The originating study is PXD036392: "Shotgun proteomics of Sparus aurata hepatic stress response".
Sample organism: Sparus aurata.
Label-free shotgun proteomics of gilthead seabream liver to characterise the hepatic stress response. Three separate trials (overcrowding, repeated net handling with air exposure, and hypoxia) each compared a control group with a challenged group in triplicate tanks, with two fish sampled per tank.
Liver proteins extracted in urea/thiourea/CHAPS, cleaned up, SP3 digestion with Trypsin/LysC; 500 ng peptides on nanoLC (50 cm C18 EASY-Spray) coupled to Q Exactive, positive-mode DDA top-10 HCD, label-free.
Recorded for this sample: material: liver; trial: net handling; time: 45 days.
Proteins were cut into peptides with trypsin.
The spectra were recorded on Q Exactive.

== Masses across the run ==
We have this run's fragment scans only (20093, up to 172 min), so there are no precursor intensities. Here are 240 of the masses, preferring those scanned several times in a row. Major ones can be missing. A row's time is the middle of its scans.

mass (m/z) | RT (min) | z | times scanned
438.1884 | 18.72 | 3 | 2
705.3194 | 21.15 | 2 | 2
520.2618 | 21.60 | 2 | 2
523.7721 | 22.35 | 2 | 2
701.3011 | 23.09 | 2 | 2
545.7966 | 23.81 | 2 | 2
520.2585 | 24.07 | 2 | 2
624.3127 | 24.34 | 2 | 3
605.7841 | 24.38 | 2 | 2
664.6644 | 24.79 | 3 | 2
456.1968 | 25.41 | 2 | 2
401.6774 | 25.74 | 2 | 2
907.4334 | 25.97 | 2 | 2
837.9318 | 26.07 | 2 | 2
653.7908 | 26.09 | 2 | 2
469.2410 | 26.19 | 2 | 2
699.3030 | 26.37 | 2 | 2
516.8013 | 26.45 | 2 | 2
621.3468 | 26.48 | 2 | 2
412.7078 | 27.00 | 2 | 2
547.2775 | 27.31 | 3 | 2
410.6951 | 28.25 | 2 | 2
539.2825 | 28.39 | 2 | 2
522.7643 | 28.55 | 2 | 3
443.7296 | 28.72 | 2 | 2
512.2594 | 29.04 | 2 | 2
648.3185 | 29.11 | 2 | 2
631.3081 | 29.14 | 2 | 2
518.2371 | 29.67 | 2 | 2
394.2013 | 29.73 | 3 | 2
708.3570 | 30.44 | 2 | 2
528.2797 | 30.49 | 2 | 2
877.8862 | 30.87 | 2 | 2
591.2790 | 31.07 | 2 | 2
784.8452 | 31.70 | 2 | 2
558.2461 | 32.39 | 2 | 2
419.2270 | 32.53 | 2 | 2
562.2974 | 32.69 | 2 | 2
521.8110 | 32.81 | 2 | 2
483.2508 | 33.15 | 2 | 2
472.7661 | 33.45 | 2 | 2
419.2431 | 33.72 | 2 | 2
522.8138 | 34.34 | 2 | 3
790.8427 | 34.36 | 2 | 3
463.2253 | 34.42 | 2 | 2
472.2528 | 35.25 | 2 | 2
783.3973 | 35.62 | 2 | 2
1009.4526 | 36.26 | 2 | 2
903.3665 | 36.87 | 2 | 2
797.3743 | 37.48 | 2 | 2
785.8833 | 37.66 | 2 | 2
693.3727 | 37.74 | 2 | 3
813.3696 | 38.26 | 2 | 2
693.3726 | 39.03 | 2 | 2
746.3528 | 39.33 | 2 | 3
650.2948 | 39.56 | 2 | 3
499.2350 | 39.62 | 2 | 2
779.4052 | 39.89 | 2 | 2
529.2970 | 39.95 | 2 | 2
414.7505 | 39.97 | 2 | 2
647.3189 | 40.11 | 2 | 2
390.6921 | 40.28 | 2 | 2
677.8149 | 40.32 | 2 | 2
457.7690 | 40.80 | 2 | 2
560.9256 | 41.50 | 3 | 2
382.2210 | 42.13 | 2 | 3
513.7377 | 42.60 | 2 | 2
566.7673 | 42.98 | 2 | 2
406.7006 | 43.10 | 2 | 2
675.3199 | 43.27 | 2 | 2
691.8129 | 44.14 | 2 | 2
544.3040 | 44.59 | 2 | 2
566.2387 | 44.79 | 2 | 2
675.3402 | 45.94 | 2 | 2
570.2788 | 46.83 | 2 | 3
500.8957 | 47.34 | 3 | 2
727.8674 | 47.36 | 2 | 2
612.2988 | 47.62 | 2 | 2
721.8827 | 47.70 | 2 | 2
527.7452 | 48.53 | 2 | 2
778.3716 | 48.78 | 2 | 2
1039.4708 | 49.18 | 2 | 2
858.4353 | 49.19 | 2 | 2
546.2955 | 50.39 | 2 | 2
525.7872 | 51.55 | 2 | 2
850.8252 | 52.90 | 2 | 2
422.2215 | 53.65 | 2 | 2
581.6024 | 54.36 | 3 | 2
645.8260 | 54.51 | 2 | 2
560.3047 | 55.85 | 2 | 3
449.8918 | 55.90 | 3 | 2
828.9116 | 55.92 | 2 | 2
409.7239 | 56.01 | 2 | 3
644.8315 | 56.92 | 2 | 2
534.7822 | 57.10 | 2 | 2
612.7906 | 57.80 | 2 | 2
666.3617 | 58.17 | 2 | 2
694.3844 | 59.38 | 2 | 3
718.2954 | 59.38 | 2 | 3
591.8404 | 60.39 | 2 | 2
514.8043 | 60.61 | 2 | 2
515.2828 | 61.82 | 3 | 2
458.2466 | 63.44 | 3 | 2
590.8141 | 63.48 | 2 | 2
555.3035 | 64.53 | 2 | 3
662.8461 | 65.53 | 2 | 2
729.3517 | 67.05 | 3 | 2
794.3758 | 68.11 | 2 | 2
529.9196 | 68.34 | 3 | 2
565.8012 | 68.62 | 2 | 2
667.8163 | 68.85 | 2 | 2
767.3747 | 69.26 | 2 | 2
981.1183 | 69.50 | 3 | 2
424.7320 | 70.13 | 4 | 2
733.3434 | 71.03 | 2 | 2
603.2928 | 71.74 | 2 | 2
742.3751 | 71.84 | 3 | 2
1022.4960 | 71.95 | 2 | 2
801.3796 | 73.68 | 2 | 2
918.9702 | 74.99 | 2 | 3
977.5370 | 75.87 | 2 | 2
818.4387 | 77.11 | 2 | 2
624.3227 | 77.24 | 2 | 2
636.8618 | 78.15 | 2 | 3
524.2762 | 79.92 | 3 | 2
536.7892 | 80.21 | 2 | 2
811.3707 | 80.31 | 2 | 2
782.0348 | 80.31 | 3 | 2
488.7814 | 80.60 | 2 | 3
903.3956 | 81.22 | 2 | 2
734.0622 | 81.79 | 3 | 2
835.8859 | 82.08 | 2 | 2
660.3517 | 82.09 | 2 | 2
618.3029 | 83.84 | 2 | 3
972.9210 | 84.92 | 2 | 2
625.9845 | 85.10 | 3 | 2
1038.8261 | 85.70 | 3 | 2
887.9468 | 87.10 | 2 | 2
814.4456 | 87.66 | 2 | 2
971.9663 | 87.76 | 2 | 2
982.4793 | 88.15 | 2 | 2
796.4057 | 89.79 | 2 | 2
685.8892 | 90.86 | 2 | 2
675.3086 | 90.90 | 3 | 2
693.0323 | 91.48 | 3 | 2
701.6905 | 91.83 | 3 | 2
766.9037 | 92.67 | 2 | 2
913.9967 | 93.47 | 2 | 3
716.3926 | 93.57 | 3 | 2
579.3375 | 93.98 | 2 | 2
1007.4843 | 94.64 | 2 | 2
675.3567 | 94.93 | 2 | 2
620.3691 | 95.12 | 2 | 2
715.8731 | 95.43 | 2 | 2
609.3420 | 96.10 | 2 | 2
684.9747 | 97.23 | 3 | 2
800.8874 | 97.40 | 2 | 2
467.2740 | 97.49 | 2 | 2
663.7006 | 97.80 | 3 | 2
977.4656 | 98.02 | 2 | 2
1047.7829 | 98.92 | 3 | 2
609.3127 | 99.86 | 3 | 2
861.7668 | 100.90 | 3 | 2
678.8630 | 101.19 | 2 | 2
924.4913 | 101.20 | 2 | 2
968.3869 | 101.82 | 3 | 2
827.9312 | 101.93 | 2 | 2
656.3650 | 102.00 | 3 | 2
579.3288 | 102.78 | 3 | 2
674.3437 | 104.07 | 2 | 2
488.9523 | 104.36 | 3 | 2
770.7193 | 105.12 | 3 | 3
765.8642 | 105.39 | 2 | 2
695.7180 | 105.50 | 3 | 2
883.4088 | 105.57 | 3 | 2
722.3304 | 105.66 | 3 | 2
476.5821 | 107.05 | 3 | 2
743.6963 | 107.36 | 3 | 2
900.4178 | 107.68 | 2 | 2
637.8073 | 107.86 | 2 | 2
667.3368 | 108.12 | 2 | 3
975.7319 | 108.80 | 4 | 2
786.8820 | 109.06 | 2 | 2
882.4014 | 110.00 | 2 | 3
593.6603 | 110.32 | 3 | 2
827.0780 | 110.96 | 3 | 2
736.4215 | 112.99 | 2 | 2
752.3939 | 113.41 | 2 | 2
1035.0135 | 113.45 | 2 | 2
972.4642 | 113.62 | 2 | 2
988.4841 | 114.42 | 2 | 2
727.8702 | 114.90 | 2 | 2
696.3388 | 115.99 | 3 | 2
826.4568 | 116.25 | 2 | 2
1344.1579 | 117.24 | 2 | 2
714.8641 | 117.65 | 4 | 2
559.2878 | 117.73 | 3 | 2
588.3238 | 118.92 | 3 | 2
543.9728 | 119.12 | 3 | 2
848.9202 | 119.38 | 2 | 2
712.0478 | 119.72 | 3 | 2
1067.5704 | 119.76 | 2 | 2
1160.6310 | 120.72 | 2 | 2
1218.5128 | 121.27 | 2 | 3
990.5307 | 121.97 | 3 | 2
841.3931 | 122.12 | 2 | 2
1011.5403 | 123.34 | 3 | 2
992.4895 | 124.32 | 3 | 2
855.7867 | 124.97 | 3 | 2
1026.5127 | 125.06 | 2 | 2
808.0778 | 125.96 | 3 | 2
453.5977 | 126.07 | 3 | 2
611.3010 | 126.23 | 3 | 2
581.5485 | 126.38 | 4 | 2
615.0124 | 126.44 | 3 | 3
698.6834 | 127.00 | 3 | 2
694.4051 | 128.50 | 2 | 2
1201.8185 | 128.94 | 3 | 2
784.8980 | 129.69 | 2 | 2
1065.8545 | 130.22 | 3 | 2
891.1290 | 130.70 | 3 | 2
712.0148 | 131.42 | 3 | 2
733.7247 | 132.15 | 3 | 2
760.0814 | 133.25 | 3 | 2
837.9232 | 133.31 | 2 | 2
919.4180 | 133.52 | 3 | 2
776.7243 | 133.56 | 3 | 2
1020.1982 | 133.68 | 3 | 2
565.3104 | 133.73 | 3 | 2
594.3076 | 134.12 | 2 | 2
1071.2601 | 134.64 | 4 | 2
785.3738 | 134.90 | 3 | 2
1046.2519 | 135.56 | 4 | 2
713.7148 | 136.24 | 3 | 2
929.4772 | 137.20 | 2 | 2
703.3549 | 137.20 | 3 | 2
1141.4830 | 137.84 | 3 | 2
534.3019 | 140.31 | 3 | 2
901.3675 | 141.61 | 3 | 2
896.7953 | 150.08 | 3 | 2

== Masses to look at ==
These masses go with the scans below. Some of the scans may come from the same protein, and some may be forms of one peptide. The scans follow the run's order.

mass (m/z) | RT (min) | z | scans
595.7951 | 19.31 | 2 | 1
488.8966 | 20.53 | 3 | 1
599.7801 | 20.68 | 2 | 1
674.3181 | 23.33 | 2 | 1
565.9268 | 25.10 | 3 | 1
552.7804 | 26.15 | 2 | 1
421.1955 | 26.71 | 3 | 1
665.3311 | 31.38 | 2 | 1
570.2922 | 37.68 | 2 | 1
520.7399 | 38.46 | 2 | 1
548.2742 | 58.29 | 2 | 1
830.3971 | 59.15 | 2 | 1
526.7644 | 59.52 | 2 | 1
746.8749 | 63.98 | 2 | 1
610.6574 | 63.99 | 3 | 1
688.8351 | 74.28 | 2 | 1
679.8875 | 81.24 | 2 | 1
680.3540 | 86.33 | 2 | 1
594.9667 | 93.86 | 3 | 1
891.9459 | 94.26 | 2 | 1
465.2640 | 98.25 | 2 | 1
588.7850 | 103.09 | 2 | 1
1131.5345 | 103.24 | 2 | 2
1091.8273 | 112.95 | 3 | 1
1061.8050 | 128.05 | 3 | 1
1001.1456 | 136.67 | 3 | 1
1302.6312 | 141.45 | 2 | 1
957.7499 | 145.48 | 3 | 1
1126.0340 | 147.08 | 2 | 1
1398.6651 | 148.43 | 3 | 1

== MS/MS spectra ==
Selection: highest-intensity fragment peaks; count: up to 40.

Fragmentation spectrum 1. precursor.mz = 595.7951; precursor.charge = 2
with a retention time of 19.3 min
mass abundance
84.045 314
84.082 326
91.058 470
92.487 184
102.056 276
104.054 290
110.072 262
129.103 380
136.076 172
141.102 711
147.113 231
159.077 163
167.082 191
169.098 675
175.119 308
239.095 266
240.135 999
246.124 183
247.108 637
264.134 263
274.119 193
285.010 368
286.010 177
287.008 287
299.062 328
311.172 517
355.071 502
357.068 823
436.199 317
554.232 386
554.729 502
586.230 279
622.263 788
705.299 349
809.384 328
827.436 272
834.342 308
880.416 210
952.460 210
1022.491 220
Marked peaks:
84.082,K-NH3 immonium
129.103,y1-H2O
141.102,a2
147.113,y1
169.098,b2
240.135,b3
311.172,b4
809.384,y8
880.416,y9
1022.491,y11
Best candidate: PAAAATSC(+57.02)AAATK
Probability correct: 85%
Competing matches: n/a
Protein: Calpastatin (cast, A0A671UB59)

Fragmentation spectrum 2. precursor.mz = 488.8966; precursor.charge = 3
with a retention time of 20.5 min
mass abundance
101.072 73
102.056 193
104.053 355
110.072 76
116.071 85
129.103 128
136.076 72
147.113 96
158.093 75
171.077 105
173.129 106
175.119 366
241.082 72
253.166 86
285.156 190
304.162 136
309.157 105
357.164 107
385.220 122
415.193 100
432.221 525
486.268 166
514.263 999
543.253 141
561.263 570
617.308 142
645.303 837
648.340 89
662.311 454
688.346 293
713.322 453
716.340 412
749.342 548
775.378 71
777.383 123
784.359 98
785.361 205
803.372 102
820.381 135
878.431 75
Marked peaks:
101.072,Q immonium
102.056,E immonium
104.053,M immonium
158.093,y1-NH3
175.119,y1
253.166,b2-NH3
304.162,y2
385.220,b3
415.193,y3-NH3
432.221,y3
486.268,a4
514.263,b4
543.253,y4-H2O
561.263,y4
617.308,a5
645.303,b5
662.311,y5
688.346,a6
716.340,b6
749.342,y6
775.378,a7
785.361,b7-H2O
803.372,b7
820.381,y7
Best candidate: IRDEMASTEQER
Probability correct: 99%
Competing matches: n/a
Protein: Calcium-transporting ATPase (ATP2A2, A0A671UQP5)

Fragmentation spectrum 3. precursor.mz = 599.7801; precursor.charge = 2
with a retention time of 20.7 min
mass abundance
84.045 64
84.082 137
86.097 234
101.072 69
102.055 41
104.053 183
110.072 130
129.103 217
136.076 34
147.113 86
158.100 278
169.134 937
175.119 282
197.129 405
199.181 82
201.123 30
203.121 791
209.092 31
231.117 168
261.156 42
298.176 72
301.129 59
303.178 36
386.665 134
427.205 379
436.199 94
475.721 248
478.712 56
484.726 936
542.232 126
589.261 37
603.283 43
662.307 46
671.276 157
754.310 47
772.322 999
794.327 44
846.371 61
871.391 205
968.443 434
Marked peaks:
84.045,E-H2O immonium
102.055,E immonium
104.053,M immonium
110.072,H immonium
169.134,int VP-CO
175.119,y1
197.129,int VP
201.123,int VT
203.121,a2
231.117,b2
298.176,int PVT
386.665,y6²⁺
427.205,y3
436.199,y7²⁺
475.721,y8-H2O²⁺
484.726,y8²⁺
542.232,y4
671.276,y5
754.310,y6-H2O
772.322,y6
871.391,y7
968.443,y8
Best candidate: MVPVTEDHDR
Probability correct: 99%
Competing matches: n/a
Protein: Biliverdin reductase B (BLVRB, A0A671VDX8)

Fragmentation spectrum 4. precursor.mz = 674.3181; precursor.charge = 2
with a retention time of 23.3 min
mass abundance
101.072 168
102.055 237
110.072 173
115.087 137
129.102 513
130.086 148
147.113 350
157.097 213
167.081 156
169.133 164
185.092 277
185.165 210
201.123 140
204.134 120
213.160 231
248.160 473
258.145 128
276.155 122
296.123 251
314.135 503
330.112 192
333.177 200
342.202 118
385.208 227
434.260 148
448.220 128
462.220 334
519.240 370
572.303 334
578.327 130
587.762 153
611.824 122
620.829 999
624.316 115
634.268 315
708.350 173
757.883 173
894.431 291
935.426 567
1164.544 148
Marked peaks:
102.055,E immonium
129.102,y1-H2O
130.086,y1-NH3
147.113,y1
157.097,a2
167.081,b2-H2O
185.092,b2
258.145,y2-H2O
276.155,y2
296.123,b3-H2O
314.135,b3
462.220,y4
519.240,y5
634.268,y6
935.426,y9
Best candidate: PSEVTTVDGGEEK
Probability correct: 99%
Competing matches: n/a
Protein: 5'-nucleotidase, cytosolic IB b (LOC115574610, A0A671Y2P5)

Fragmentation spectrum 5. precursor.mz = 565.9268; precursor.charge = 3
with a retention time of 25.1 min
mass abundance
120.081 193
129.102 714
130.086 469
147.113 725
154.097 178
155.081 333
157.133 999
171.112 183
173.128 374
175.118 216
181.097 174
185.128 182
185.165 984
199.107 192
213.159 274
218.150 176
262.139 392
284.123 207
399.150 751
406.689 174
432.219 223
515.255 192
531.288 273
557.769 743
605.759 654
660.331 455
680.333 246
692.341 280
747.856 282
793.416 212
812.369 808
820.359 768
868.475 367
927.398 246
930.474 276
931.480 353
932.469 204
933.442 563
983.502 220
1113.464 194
Marked peaks:
129.102,y1-H2O
130.086,y1-NH3
147.113,y1
185.165,a2
213.159,b2
218.150,y2
284.123,int PGE
399.150,int DPGE
406.689,y7²⁺
605.759,y11²⁺
812.369,y7
927.398,y8
1113.464,y10
Best candidate: VLTGDPGEDPEC(+57.02)HAAK
Probability correct: 90%
Competing matches: n/a
Protein: Importin 7 (IPO7, A0A671WA35)

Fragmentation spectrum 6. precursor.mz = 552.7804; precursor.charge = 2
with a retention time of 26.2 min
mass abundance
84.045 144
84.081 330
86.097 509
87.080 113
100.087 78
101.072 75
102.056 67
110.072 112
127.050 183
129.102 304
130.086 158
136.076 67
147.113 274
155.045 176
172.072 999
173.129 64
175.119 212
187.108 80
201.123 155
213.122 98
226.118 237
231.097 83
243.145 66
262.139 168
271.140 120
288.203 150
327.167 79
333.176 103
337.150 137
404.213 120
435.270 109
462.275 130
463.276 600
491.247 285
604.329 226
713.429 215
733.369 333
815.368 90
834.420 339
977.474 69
Marked peaks:
84.045,E-H2O immonium
84.081,K-NH3 immonium
86.097,L/I immonium
102.056,E immonium
129.102,y1-H2O
130.086,y1-NH3
147.113,y1
155.045,b2-NH3
172.072,b2
173.129,int VT-CO
201.123,int VT
231.097,int TE
243.145,a3
262.139,y2
271.140,b3
333.176,y3
404.213,y4
491.247,y5
604.329,y6
733.369,y7
834.420,y8
Best candidate: GNVTEISAADK
Probability correct: 99%
Competing matches: n/a
Protein: Xaa-Pro aminopeptidase 1 (XPNPEP1, A0A671WIK1)

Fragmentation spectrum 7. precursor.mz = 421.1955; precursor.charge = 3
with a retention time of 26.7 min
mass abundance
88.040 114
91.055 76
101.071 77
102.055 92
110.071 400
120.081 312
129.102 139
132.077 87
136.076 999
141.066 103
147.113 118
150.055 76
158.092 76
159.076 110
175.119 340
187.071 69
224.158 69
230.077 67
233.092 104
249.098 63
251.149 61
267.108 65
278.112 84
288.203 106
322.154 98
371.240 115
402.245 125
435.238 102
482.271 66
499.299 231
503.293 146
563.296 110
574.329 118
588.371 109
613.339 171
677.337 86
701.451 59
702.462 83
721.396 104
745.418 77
Marked peaks:
102.055,E immonium
110.071,H immonium
120.081,F immonium
158.092,y1-NH3
175.119,y1
288.203,y2
402.245,y3
503.293,y4
574.329,y5
721.396,y6
Best candidate: NC(+57.02)EHFATNLR
Probability correct: 99%
Competing matches: n/a
Protein: Phospholipase A and acyltransferase 4-like (LOC115569081, A0A671WSW4)

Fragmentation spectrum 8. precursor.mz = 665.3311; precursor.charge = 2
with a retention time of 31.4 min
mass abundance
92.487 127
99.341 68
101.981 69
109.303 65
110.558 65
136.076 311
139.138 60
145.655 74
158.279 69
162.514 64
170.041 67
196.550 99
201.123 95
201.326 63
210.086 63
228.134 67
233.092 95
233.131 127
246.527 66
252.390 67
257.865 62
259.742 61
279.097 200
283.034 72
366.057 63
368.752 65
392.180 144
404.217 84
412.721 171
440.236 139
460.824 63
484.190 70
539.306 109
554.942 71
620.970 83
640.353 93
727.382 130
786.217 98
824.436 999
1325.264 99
Marked peaks:
136.076,Y immonium
201.123,int TV
228.134,int LN
279.097,b2
392.180,b3
412.721,y7²⁺
440.236,y3
539.306,y4
640.353,y5
727.382,y6
824.436,y7
Best candidate: YDLNPSTVHQR
Probability correct: 99%
Competing matches: n/a
Protein: Uncharacterized LOC115589959 (LOC115589959, A0A671VAR3)

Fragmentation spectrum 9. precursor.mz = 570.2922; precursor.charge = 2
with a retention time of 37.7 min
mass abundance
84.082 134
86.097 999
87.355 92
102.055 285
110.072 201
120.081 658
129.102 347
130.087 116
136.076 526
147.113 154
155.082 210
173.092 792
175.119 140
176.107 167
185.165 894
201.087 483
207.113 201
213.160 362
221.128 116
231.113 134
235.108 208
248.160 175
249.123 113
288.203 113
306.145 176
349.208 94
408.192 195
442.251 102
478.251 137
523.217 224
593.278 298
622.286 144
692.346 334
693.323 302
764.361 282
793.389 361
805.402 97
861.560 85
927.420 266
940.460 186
Marked peaks:
84.082,K-NH3 immonium
86.097,L/I immonium
129.102,y1-H2O
130.087,y1-NH3
136.076,Y immonium
147.113,y1
185.165,a2
207.113,int YA-CO
213.160,b2
235.108,int YA
248.160,y2
306.145,int YAA
408.192,y3
523.217,y4
622.286,y5
693.323,y6
764.361,y7
927.420,y8
Best candidate: IVYAAVDC(+57.02)TK
Probability correct: 99%
Competing matches: n/a
Protein: Protein disulfide-isomerase A5 (PDIA5, A0A671XHK1)
Probably co-isolated: AEFTVDETTK, charge 2, m/z 570.77; its peaks: b2 201.087, y3 349.208, y4 478.251, y5 593.278, y6 692.346, y7 793.389, y8 940.460

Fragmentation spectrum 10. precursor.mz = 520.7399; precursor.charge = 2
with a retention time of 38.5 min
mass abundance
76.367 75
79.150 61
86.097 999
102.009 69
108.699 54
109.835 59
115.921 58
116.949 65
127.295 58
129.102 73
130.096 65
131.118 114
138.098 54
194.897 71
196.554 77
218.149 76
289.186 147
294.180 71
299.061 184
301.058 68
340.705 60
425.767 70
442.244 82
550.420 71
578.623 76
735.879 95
Marked peaks:
86.097,L/I immonium
129.102,y1-H2O
218.149,y2
289.186,y3
Best candidate: IC(+57.02)DFTDAAK
Probability correct: 90%
Competing matches: n/a
Protein: Peroxisomal multifunctional enzyme type 2 (HSD17B4, A0A671UV56)

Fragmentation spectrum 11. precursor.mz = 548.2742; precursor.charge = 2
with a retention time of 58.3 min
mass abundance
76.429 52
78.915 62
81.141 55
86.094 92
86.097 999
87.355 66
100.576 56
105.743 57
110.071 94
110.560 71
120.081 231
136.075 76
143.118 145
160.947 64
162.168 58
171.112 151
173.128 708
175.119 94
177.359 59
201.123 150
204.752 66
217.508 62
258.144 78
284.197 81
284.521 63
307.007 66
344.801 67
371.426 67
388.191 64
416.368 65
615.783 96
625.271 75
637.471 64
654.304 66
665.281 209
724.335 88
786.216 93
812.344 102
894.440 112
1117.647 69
Marked peaks:
86.097,L/I immonium
120.081,F immonium
143.118,a2
171.112,b2
175.119,y1
284.197,b3
665.281,y6
812.344,y7
Best candidate: IGLFNSSSDR
Probability correct: 90%
Competing matches: n/a
Protein: Glycogen [starch] synthase (GYS1, A0A671VQQ0)

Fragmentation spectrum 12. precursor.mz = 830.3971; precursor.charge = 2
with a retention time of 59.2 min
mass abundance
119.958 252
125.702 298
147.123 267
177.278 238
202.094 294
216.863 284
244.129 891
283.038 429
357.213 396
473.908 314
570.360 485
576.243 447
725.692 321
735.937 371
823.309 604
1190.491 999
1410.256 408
Marked peaks:
244.129,b3
357.213,b4
576.243,y5
823.309,y7
1190.491,y11
Best candidate: TAAILPNGVSC(+57.02)PDGC(+57.02)K
Probability correct: 90%
Competing matches: n/a
Protein: Histone deacetylase 10 (hdac10, A0A671YS73)

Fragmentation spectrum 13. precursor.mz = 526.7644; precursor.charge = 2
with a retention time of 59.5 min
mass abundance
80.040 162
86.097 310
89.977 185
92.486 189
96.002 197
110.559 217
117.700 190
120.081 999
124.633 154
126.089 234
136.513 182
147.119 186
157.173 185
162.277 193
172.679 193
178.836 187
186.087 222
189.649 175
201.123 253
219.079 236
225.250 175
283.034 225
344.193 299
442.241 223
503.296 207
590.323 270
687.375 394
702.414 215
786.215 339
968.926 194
Marked peaks:
86.097,L/I immonium
120.081,F immonium
219.079,b2
344.193,y6²⁺
503.296,y4
590.323,y5
687.375,y6
Best candidate: MSFPSSIQR
Probability correct: 99%
Competing matches: n/a
Protein: Complement C3-like (LOC115582857, A0A671YR33)

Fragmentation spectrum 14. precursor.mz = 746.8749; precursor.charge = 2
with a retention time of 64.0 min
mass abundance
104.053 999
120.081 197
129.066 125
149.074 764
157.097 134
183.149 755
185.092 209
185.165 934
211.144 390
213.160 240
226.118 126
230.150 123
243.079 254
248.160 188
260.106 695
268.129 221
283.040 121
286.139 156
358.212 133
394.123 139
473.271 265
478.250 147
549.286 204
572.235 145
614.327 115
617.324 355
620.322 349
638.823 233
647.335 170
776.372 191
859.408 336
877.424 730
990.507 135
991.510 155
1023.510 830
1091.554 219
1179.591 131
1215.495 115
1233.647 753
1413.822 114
Marked peaks:
104.053,M immonium
120.081,F immonium
183.149,int PI-CO
211.144,int PI
226.118,int QP
230.150,y2-H2O
243.079,b2-NH3
248.160,y2
260.106,b2
358.212,int PIF
478.250,y4
549.286,y5
614.327,int PIFQQ
617.324,y11²⁺
620.322,y6
859.408,y8-NH3
1023.510,y9
1233.647,y11
Best candidate: MQPIFQQAATETK
Probability correct: 99%
Competing matches: n/a
Protein: Protein disulfide-isomerase A5 (PDIA5, A0A671XHK1)

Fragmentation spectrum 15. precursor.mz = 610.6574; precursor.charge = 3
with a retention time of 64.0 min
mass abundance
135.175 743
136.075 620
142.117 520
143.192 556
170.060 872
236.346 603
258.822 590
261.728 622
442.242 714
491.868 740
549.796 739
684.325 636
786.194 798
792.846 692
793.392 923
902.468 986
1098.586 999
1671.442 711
Marked peaks:
549.796,y10²⁺
902.468,y8
1098.586,y10
Best candidate: SSLTTLEPVGDIQEGRK
Probability correct: 60%
Competing matches: n/a
Protein: C3/C5 convertase (LOC115594248, A0A671VIF6), if the peptide is right

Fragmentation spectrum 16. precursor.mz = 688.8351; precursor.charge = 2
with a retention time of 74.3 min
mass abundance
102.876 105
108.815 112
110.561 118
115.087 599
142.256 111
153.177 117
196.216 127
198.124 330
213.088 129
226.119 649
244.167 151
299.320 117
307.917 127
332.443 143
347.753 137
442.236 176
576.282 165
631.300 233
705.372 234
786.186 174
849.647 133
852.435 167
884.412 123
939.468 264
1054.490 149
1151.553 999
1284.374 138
Marked peaks:
198.124,a2
213.088,int PD
226.119,b2
576.282,y10²⁺
631.300,y11-H2O²⁺
705.372,y6
852.435,y7
939.468,y8
1054.490,y9
1151.553,y10
Best candidate: PQPDSFLVC(+57.02)ASR
Probability correct: 90%
Competing matches: n/a
Protein: Pseudouridine-5'-phosphatase (PUDP, A0A671YEZ5)

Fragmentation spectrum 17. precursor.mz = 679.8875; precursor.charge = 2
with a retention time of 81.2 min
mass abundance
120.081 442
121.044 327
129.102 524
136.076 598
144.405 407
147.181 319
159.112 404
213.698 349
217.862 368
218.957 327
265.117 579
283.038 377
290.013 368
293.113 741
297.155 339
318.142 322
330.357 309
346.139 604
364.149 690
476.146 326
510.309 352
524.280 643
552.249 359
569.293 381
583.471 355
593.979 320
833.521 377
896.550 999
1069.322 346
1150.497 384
Marked peaks:
129.102,y1-H2O
136.076,Y immonium
265.117,a2
293.113,b2
297.155,int PAQ
346.139,b3-H2O
364.149,b3
524.280,int PAQQV
896.550,y8
Best candidate: EYAVPAQQVLLK
Probability correct: 90%
Competing matches: n/a
Protein: Importin 7 (IPO7, A0A671WA35)

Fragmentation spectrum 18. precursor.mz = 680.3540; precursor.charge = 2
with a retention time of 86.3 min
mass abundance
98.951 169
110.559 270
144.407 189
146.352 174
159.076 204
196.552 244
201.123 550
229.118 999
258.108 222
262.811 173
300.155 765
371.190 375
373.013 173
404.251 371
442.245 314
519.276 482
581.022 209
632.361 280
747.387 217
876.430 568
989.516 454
Marked peaks:
201.123,a2
229.118,b2
258.108,int DAA
300.155,b3
371.190,b4
404.251,y4
519.276,y5
632.361,y6
747.387,y7
876.430,y8
989.516,y9
Best candidate: LDAALEDLN(+0.98)GSLK
Probability correct: 99%
Competing matches: n/a
Protein: glutathione transferase (gstt1b, A0A671UWT7)

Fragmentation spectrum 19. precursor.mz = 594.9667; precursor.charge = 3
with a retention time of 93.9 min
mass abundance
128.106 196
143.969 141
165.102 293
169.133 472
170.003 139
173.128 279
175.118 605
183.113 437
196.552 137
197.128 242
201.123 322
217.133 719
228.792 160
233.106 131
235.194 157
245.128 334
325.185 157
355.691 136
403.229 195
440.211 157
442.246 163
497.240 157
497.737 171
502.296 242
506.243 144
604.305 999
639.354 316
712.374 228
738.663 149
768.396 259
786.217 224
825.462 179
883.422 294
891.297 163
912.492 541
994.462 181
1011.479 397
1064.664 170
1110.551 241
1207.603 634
Marked peaks:
169.133,int PV-CO
173.128,a2
175.118,y1
183.113,b2-H2O
197.128,int PV
201.123,b2
217.133,int PF-CO
245.128,int PF
325.185,int PVQ
403.229,y3
440.211,int PVQD
497.240,y8-H2O²⁺
497.737,y8-H2O²⁺ 13C
502.296,y4
506.243,y8²⁺
604.305,y10²⁺
639.354,y5
768.396,y6
883.422,y7
994.462,y8-NH3
1011.479,y8
1110.551,y9
1207.603,y10
Best candidate: VTMPFPVQDEHVLDR
Probability correct: 99%
Competing matches: n/a
Protein: Urocanate hydratase (UROC1, A0A671VXR9)

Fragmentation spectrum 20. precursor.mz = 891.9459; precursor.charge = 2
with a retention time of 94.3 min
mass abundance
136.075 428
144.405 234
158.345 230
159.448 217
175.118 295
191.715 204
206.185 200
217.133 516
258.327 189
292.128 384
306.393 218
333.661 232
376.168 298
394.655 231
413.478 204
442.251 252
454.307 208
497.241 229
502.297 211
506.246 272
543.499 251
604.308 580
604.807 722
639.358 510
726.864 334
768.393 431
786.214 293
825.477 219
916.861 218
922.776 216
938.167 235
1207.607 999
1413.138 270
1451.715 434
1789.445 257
Same neutral mass as scan 19, in a different charge state and at about the same time. The peaks in common include scan 19's y1, y4, y5, y6, y8²⁺, y10 and y10²⁺.
Marked peaks:
175.118,y1
376.168,int MPF
497.241,y8-H2O²⁺
502.297,y4
506.246,y8²⁺
604.308,y10²⁺
604.807,y10²⁺ 13C
639.358,y5
768.393,y6
1207.607,y10
1451.715,y12
Best candidate: VTMPFPVQDEHVLDR
Probability correct: 99%
Competing matches: n/a
Protein: Urocanate hydratase (UROC1, A0A671VXR9)

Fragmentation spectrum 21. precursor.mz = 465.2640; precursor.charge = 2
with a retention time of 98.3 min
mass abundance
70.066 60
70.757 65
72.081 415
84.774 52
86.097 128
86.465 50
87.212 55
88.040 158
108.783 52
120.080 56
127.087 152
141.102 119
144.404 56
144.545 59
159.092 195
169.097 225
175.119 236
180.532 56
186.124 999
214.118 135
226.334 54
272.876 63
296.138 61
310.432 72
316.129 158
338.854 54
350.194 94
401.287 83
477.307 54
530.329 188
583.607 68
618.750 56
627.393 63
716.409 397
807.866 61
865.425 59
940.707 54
Marked peaks:
72.081,V immonium
86.097,L/I immonium
159.092,W immonium
175.119,y1
186.124,a2
214.118,b2
316.129,int WE
350.194,y5-NH3²⁺
401.287,y3
530.329,y4
716.409,y5
Best candidate: NVWEILR
Probability correct: 65%
Competing matches: n/a
Protein: Epoxide hydrolase 1 (LOC115596303, A0A671YVR0), if the peptide is right

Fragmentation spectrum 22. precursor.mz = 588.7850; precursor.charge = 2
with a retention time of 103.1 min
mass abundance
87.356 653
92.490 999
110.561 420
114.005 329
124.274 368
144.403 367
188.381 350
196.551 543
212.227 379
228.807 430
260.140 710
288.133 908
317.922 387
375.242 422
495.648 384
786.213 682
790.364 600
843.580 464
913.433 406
Marked peaks:
260.140,a2
288.133,b2
790.364,y6
Best candidate: TWVPWMNSR
Probability correct: 90%
Competing matches: n/a
Protein: 6-phosphofructo-2-kinase/fructose-2, 6-bisphosphatase (Q9YGX7)

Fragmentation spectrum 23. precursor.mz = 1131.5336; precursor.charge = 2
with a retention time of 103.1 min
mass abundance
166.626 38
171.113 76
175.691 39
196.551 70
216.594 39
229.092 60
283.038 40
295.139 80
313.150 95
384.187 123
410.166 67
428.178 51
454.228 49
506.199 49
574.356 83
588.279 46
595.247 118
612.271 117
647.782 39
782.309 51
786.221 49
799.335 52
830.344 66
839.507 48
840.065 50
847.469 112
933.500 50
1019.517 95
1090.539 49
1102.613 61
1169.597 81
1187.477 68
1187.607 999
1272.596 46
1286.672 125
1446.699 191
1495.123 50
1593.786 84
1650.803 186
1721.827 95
Marked peaks:
171.113,int LG
229.092,b2
295.139,int NPT-H2O
313.150,int NPT
384.187,int PTNA
410.166,b4-NH3
574.356,y6
588.279,int PTNAGF
595.247,b6-NH3
612.271,b6
799.335,b8-NH3
847.469,y8
1019.517,y10
1169.597,y12-H2O
1187.607,y12
1286.672,y13
1446.699,y14
1593.786,y15
1650.803,y16
1721.827,y17
Best candidate: NNPTNAGFC(+57.02)VPAGDC(+57.02)LGTGVLK
Probability correct: 99%
Competing matches: n/a
Protein: Scavenger receptor class B, member 2a (scarb2a, A0A671U7Z2)

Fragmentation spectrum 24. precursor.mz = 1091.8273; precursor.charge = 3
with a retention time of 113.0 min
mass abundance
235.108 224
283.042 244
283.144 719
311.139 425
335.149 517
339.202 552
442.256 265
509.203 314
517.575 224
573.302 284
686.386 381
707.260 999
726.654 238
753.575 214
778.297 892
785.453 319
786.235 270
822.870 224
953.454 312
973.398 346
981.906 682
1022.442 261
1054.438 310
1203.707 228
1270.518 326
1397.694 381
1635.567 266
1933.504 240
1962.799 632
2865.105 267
Marked peaks:
235.108,int FS
283.144,a2
311.139,b2
335.149,y2
339.202,int PLQ
509.203,b4-H2O
573.302,int PLQAY
686.386,int PLQAYI
707.260,y5
778.297,y6
973.398,y17-NH3²⁺
981.906,y17²⁺
1022.442,y18-H2O²⁺
1054.438,y8
1270.518,y10
1962.799,y17
Best candidate: YFSEPLQAYIVPSGDAHQSEYIAPC(+57.02)DC(+57.02)R
Probability correct: 90%
Competing matches: n/a
Protein: Xaa-Pro aminopeptidase 1 (XPNPEP1, A0A671WIK1)

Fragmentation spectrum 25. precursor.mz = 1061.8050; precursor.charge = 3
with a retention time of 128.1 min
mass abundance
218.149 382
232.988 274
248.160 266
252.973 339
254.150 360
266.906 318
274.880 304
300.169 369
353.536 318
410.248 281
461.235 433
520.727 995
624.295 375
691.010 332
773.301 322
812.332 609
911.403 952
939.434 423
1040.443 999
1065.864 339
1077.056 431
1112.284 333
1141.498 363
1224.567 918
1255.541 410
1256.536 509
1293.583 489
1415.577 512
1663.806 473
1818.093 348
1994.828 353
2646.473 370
Marked peaks:
218.149,y2
461.235,y4
520.727,b9²⁺
624.295,y5
812.332,b7
911.403,b8
939.434,y8
1040.443,b9
1141.498,y10
1224.567,b11
1255.541,y11
1256.536,y11 13C
1293.583,b12-H2O
1415.577,y12
Best candidate: C(+57.02)SQHDALVELASIC(+57.02)ALC(+57.02)NDSSLDYNEAK
Probability correct: 90%
Competing matches: n/a
Protein: Calcium-transporting ATPase (ATP2A2, A0A671UQP5)

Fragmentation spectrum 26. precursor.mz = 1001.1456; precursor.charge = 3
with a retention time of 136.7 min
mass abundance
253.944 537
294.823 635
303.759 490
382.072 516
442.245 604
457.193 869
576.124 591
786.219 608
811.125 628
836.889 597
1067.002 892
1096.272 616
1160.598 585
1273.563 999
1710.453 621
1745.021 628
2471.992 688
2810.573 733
Marked peaks:
457.193,b4
836.889,y15²⁺
1067.002,y19²⁺
1273.563,y11
Best candidate: TPEEIIADPSYLSQALGSLHDDC(+57.02)QSVR
Probability correct: 60%
Competing matches: n/a
Protein: HEAT repeat-containing protein 1 (HEATR1, A0A671WLT9), if the peptide is right

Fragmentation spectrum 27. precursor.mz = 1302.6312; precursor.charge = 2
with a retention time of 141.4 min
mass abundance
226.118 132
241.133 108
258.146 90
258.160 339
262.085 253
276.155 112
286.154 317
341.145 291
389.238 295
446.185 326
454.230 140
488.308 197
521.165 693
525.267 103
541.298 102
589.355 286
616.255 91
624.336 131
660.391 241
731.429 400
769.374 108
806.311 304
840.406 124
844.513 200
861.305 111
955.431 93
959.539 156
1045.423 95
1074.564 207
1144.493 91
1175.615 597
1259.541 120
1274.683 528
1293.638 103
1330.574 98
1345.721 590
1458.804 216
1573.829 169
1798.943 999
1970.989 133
Marked peaks:
226.118,int PQ
258.146,y2-H2O
258.160,a2
262.085,int C(+57.02)T
276.155,y2
286.154,b2
341.145,int DPQ
389.238,y3
446.185,b3
454.230,int PQDL
488.308,y4
525.267,int PQDLA
589.355,y5
616.255,b5-H2O
624.336,int PQDLAV
660.391,y6
731.429,y7
806.311,b7
844.513,y8
959.539,y9
1074.564,y10
1175.615,y11
1259.541,b11
1274.683,y12
1330.574,b12
1345.721,y13
1458.804,y14
1573.829,y15
1798.943,y17
1970.989,y19
Best candidate: WVC(+57.02)TSGDPQDLAVTDDIAATVLEK
Probability correct: 99%
Competing matches: n/a
Protein: Urocanate hydratase (UROC1, A0A671VXR9)

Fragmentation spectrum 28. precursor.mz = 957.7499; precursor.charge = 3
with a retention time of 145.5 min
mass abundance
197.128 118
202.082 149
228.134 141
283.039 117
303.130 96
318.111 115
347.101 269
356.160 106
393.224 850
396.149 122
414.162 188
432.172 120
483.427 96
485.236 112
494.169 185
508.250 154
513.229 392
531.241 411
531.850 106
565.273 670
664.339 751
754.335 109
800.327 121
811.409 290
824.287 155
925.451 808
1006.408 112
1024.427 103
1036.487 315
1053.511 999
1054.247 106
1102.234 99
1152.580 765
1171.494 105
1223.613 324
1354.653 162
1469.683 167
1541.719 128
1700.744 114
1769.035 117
Marked peaks:
202.082,int SN
228.134,int VQ
303.130,int TSN
318.111,int ADM
347.101,int C(+57.02)AD
393.224,y3
414.162,b4-H2O
432.172,b4
494.169,int FC(+57.02)AD
508.250,y4
513.229,b5-H2O
531.241,b5
565.273,y5
664.339,y6
811.409,y7
925.451,y8
1006.408,b10-H2O
1024.427,b10
1036.487,y9-NH3
1053.511,y9
1152.580,y10
1171.494,b11
1223.613,y11
1354.653,y12
1469.683,y13
1700.744,y15
Best candidate: ETSNVYDGSAFC(+57.02)ADMAVQNFVGDAFR
Probability correct: 99%
Competing matches: n/a
Protein: Urocanate hydratase (UROC1, A0A671VXR9)

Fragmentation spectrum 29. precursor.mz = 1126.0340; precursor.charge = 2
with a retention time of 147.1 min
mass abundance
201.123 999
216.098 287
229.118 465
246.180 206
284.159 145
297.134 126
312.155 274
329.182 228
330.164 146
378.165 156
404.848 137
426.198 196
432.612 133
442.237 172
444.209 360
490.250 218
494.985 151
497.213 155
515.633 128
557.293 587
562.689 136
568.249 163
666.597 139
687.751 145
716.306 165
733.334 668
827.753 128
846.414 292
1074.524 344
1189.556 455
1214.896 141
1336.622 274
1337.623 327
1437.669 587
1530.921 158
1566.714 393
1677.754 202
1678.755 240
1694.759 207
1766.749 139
Marked peaks:
201.123,a2
216.098,int TN
229.118,b2
246.180,y2
312.155,b3-H2O
329.182,int ITN
330.164,b3
378.165,int ETF
426.198,b4-H2O
444.209,b4
490.250,y4
557.293,b5
716.306,y6-NH3
733.334,y6
846.414,y7
1074.524,y9
1189.556,y10
1336.622,y11
1337.623,y11 13C
1437.669,y12
1566.714,y13
1677.754,y14-NH3
1678.755,y14-NH3 13C
1694.759,y14
Best candidate: DITNLQETFDDIINEEDVK
Probability correct: 99%
Competing matches: n/a
Protein: C3/C5 convertase (LOC115594248, A0A671VIF6)

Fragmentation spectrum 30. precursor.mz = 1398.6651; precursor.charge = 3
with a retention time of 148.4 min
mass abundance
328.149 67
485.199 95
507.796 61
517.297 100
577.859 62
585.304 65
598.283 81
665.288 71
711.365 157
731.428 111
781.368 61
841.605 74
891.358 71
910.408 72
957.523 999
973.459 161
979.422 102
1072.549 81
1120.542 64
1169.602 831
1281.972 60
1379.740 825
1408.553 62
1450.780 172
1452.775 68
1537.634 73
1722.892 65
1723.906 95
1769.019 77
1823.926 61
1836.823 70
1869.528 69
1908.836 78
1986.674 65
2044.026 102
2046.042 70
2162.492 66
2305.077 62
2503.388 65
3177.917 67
Marked peaks:
328.149,int PET
485.199,int PSAND
517.297,y4
585.304,y10²⁺
598.283,b6
711.365,b7
731.428,y6
957.523,y8
973.459,b9
1072.549,y9
1169.602,y10
1379.740,y12
1450.780,y13
1537.634,b14
1722.892,y16
1723.906,y16 13C
1823.926,y17
1836.823,b16
2044.026,y19
Best candidate: LPSANDIFDSSTEC(+57.02)WIAGWGYTGTNAPLPDPETLQELK
Probability correct: 90%
Competing matches: n/a
Protein: Tryptase-like (LOC115574953, A0A671U7T3)

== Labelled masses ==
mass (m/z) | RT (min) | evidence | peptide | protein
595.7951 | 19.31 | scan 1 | PAAAATSC(+57.02)AAATK | cast
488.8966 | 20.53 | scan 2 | IRDEMASTEQER | ATP2A2
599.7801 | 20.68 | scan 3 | MVPVTEDHDR | BLVRB
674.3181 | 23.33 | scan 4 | PSEVTTVDGGEEK | 5'-nucleotidase, cytosolic IB b (A0A671Y2P5)
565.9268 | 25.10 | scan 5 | VLTGDPGEDPEC(+57.02)HAAK | IPO7
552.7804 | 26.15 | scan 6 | GNVTEISAADK | XPNPEP1
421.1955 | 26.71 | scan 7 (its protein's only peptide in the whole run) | NC(+57.02)EHFATNLR | Phospholipase A and acyltransferase 4-like (A0A671WSW4) (rests on one peptide)
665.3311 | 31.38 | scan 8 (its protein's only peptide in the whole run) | YDLNPSTVHQR | Uncharacterized LOC115589959 (A0A671VAR3) (rests on one peptide)
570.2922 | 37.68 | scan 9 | IVYAAVDC(+57.02)TK | PDIA5
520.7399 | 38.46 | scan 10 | IC(+57.02)DFTDAAK | HSD17B4
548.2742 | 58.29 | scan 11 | IGLFNSSSDR | GYS1
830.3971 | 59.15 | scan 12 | TAAILPNGVSC(+57.02)PDGC(+57.02)K | hdac10
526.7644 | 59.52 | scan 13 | MSFPSSIQR | Complement C3-like (A0A671YR33)
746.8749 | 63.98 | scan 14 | MQPIFQQAATETK | PDIA5
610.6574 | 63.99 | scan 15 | SSLTTLEPVGDIQEGRK (uncertain) | C3/C5 convertase (A0A671VIF6), if the peptide is right
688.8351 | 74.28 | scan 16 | PQPDSFLVC(+57.02)ASR | PUDP
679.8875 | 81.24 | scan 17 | EYAVPAQQVLLK | IPO7
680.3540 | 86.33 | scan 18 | LDAALEDLN(+0.98)GSLK | gstt1b
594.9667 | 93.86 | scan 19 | VTMPFPVQDEHVLDR | UROC1
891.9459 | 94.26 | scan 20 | VTMPFPVQDEHVLDR | UROC1
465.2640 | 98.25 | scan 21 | NVWEILR (uncertain) | Epoxide hydrolase 1 (A0A671YVR0), if the peptide is right
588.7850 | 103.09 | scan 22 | TWVPWMNSR | 6-phosphofructo-2-kinase/fructose-2, 6-bisphosphatase (Q9YGX7)
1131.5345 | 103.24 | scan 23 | NNPTNAGFC(+57.02)VPAGDC(+57.02)LGTGVLK | scarb2a
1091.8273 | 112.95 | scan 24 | YFSEPLQAYIVPSGDAHQSEYIAPC(+57.02)DC(+57.02)R | XPNPEP1
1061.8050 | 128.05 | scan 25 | C(+57.02)SQHDALVELASIC(+57.02)ALC(+57.02)NDSSLDYNEAK | ATP2A2
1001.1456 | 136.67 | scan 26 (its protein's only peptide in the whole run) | TPEEIIADPSYLSQALGSLHDDC(+57.02)QSVR (uncertain) | HEATR1, if the peptide is right (rests on one peptide)
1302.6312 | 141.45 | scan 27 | WVC(+57.02)TSGDPQDLAVTDDIAATVLEK | UROC1
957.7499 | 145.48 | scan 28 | ETSNVYDGSAFC(+57.02)ADMAVQNFVGDAFR | UROC1
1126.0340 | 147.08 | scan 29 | DITNLQETFDDIINEEDVK | C3/C5 convertase (A0A671VIF6)
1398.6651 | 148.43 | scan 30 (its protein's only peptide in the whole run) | LPSANDIFDSSTEC(+57.02)WIAGWGYTGTNAPLPDPETLQELK | Tryptase-like (A0A671U7T3) (rests on one peptide)

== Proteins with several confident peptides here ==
- Scans 2 and 25: 2 peptides of Calcium-transporting ATPase (ATP2A2, A0A671UQP5). These scans cover residues 235-246 and 404-431 of its 1042 residues.
- Scans 5 and 17: 2 peptides of Importin 7 (IPO7, A0A671WA35). These scans cover residues 295-306 and 725-740 of its 1051 residues.
- Scans 6 and 24: 2 peptides of Xaa-Pro aminopeptidase 1 (XPNPEP1, A0A671WIK1). These scans cover residues 119-146 and 452-462 of its 717 residues.
- Scans 9 and 14: 2 peptides of Protein disulfide-isomerase A5 (PDIA5, A0A671XHK1). These scans cover residues 221-233 and 483-492 of its 553 residues.
- Scans 19, 20, 27 and 28: 3 peptides of Urocanate hydratase (UROC1, A0A671VXR9). These scans cover residues 467-490, 572-597 and 673-687 of its 691 residues.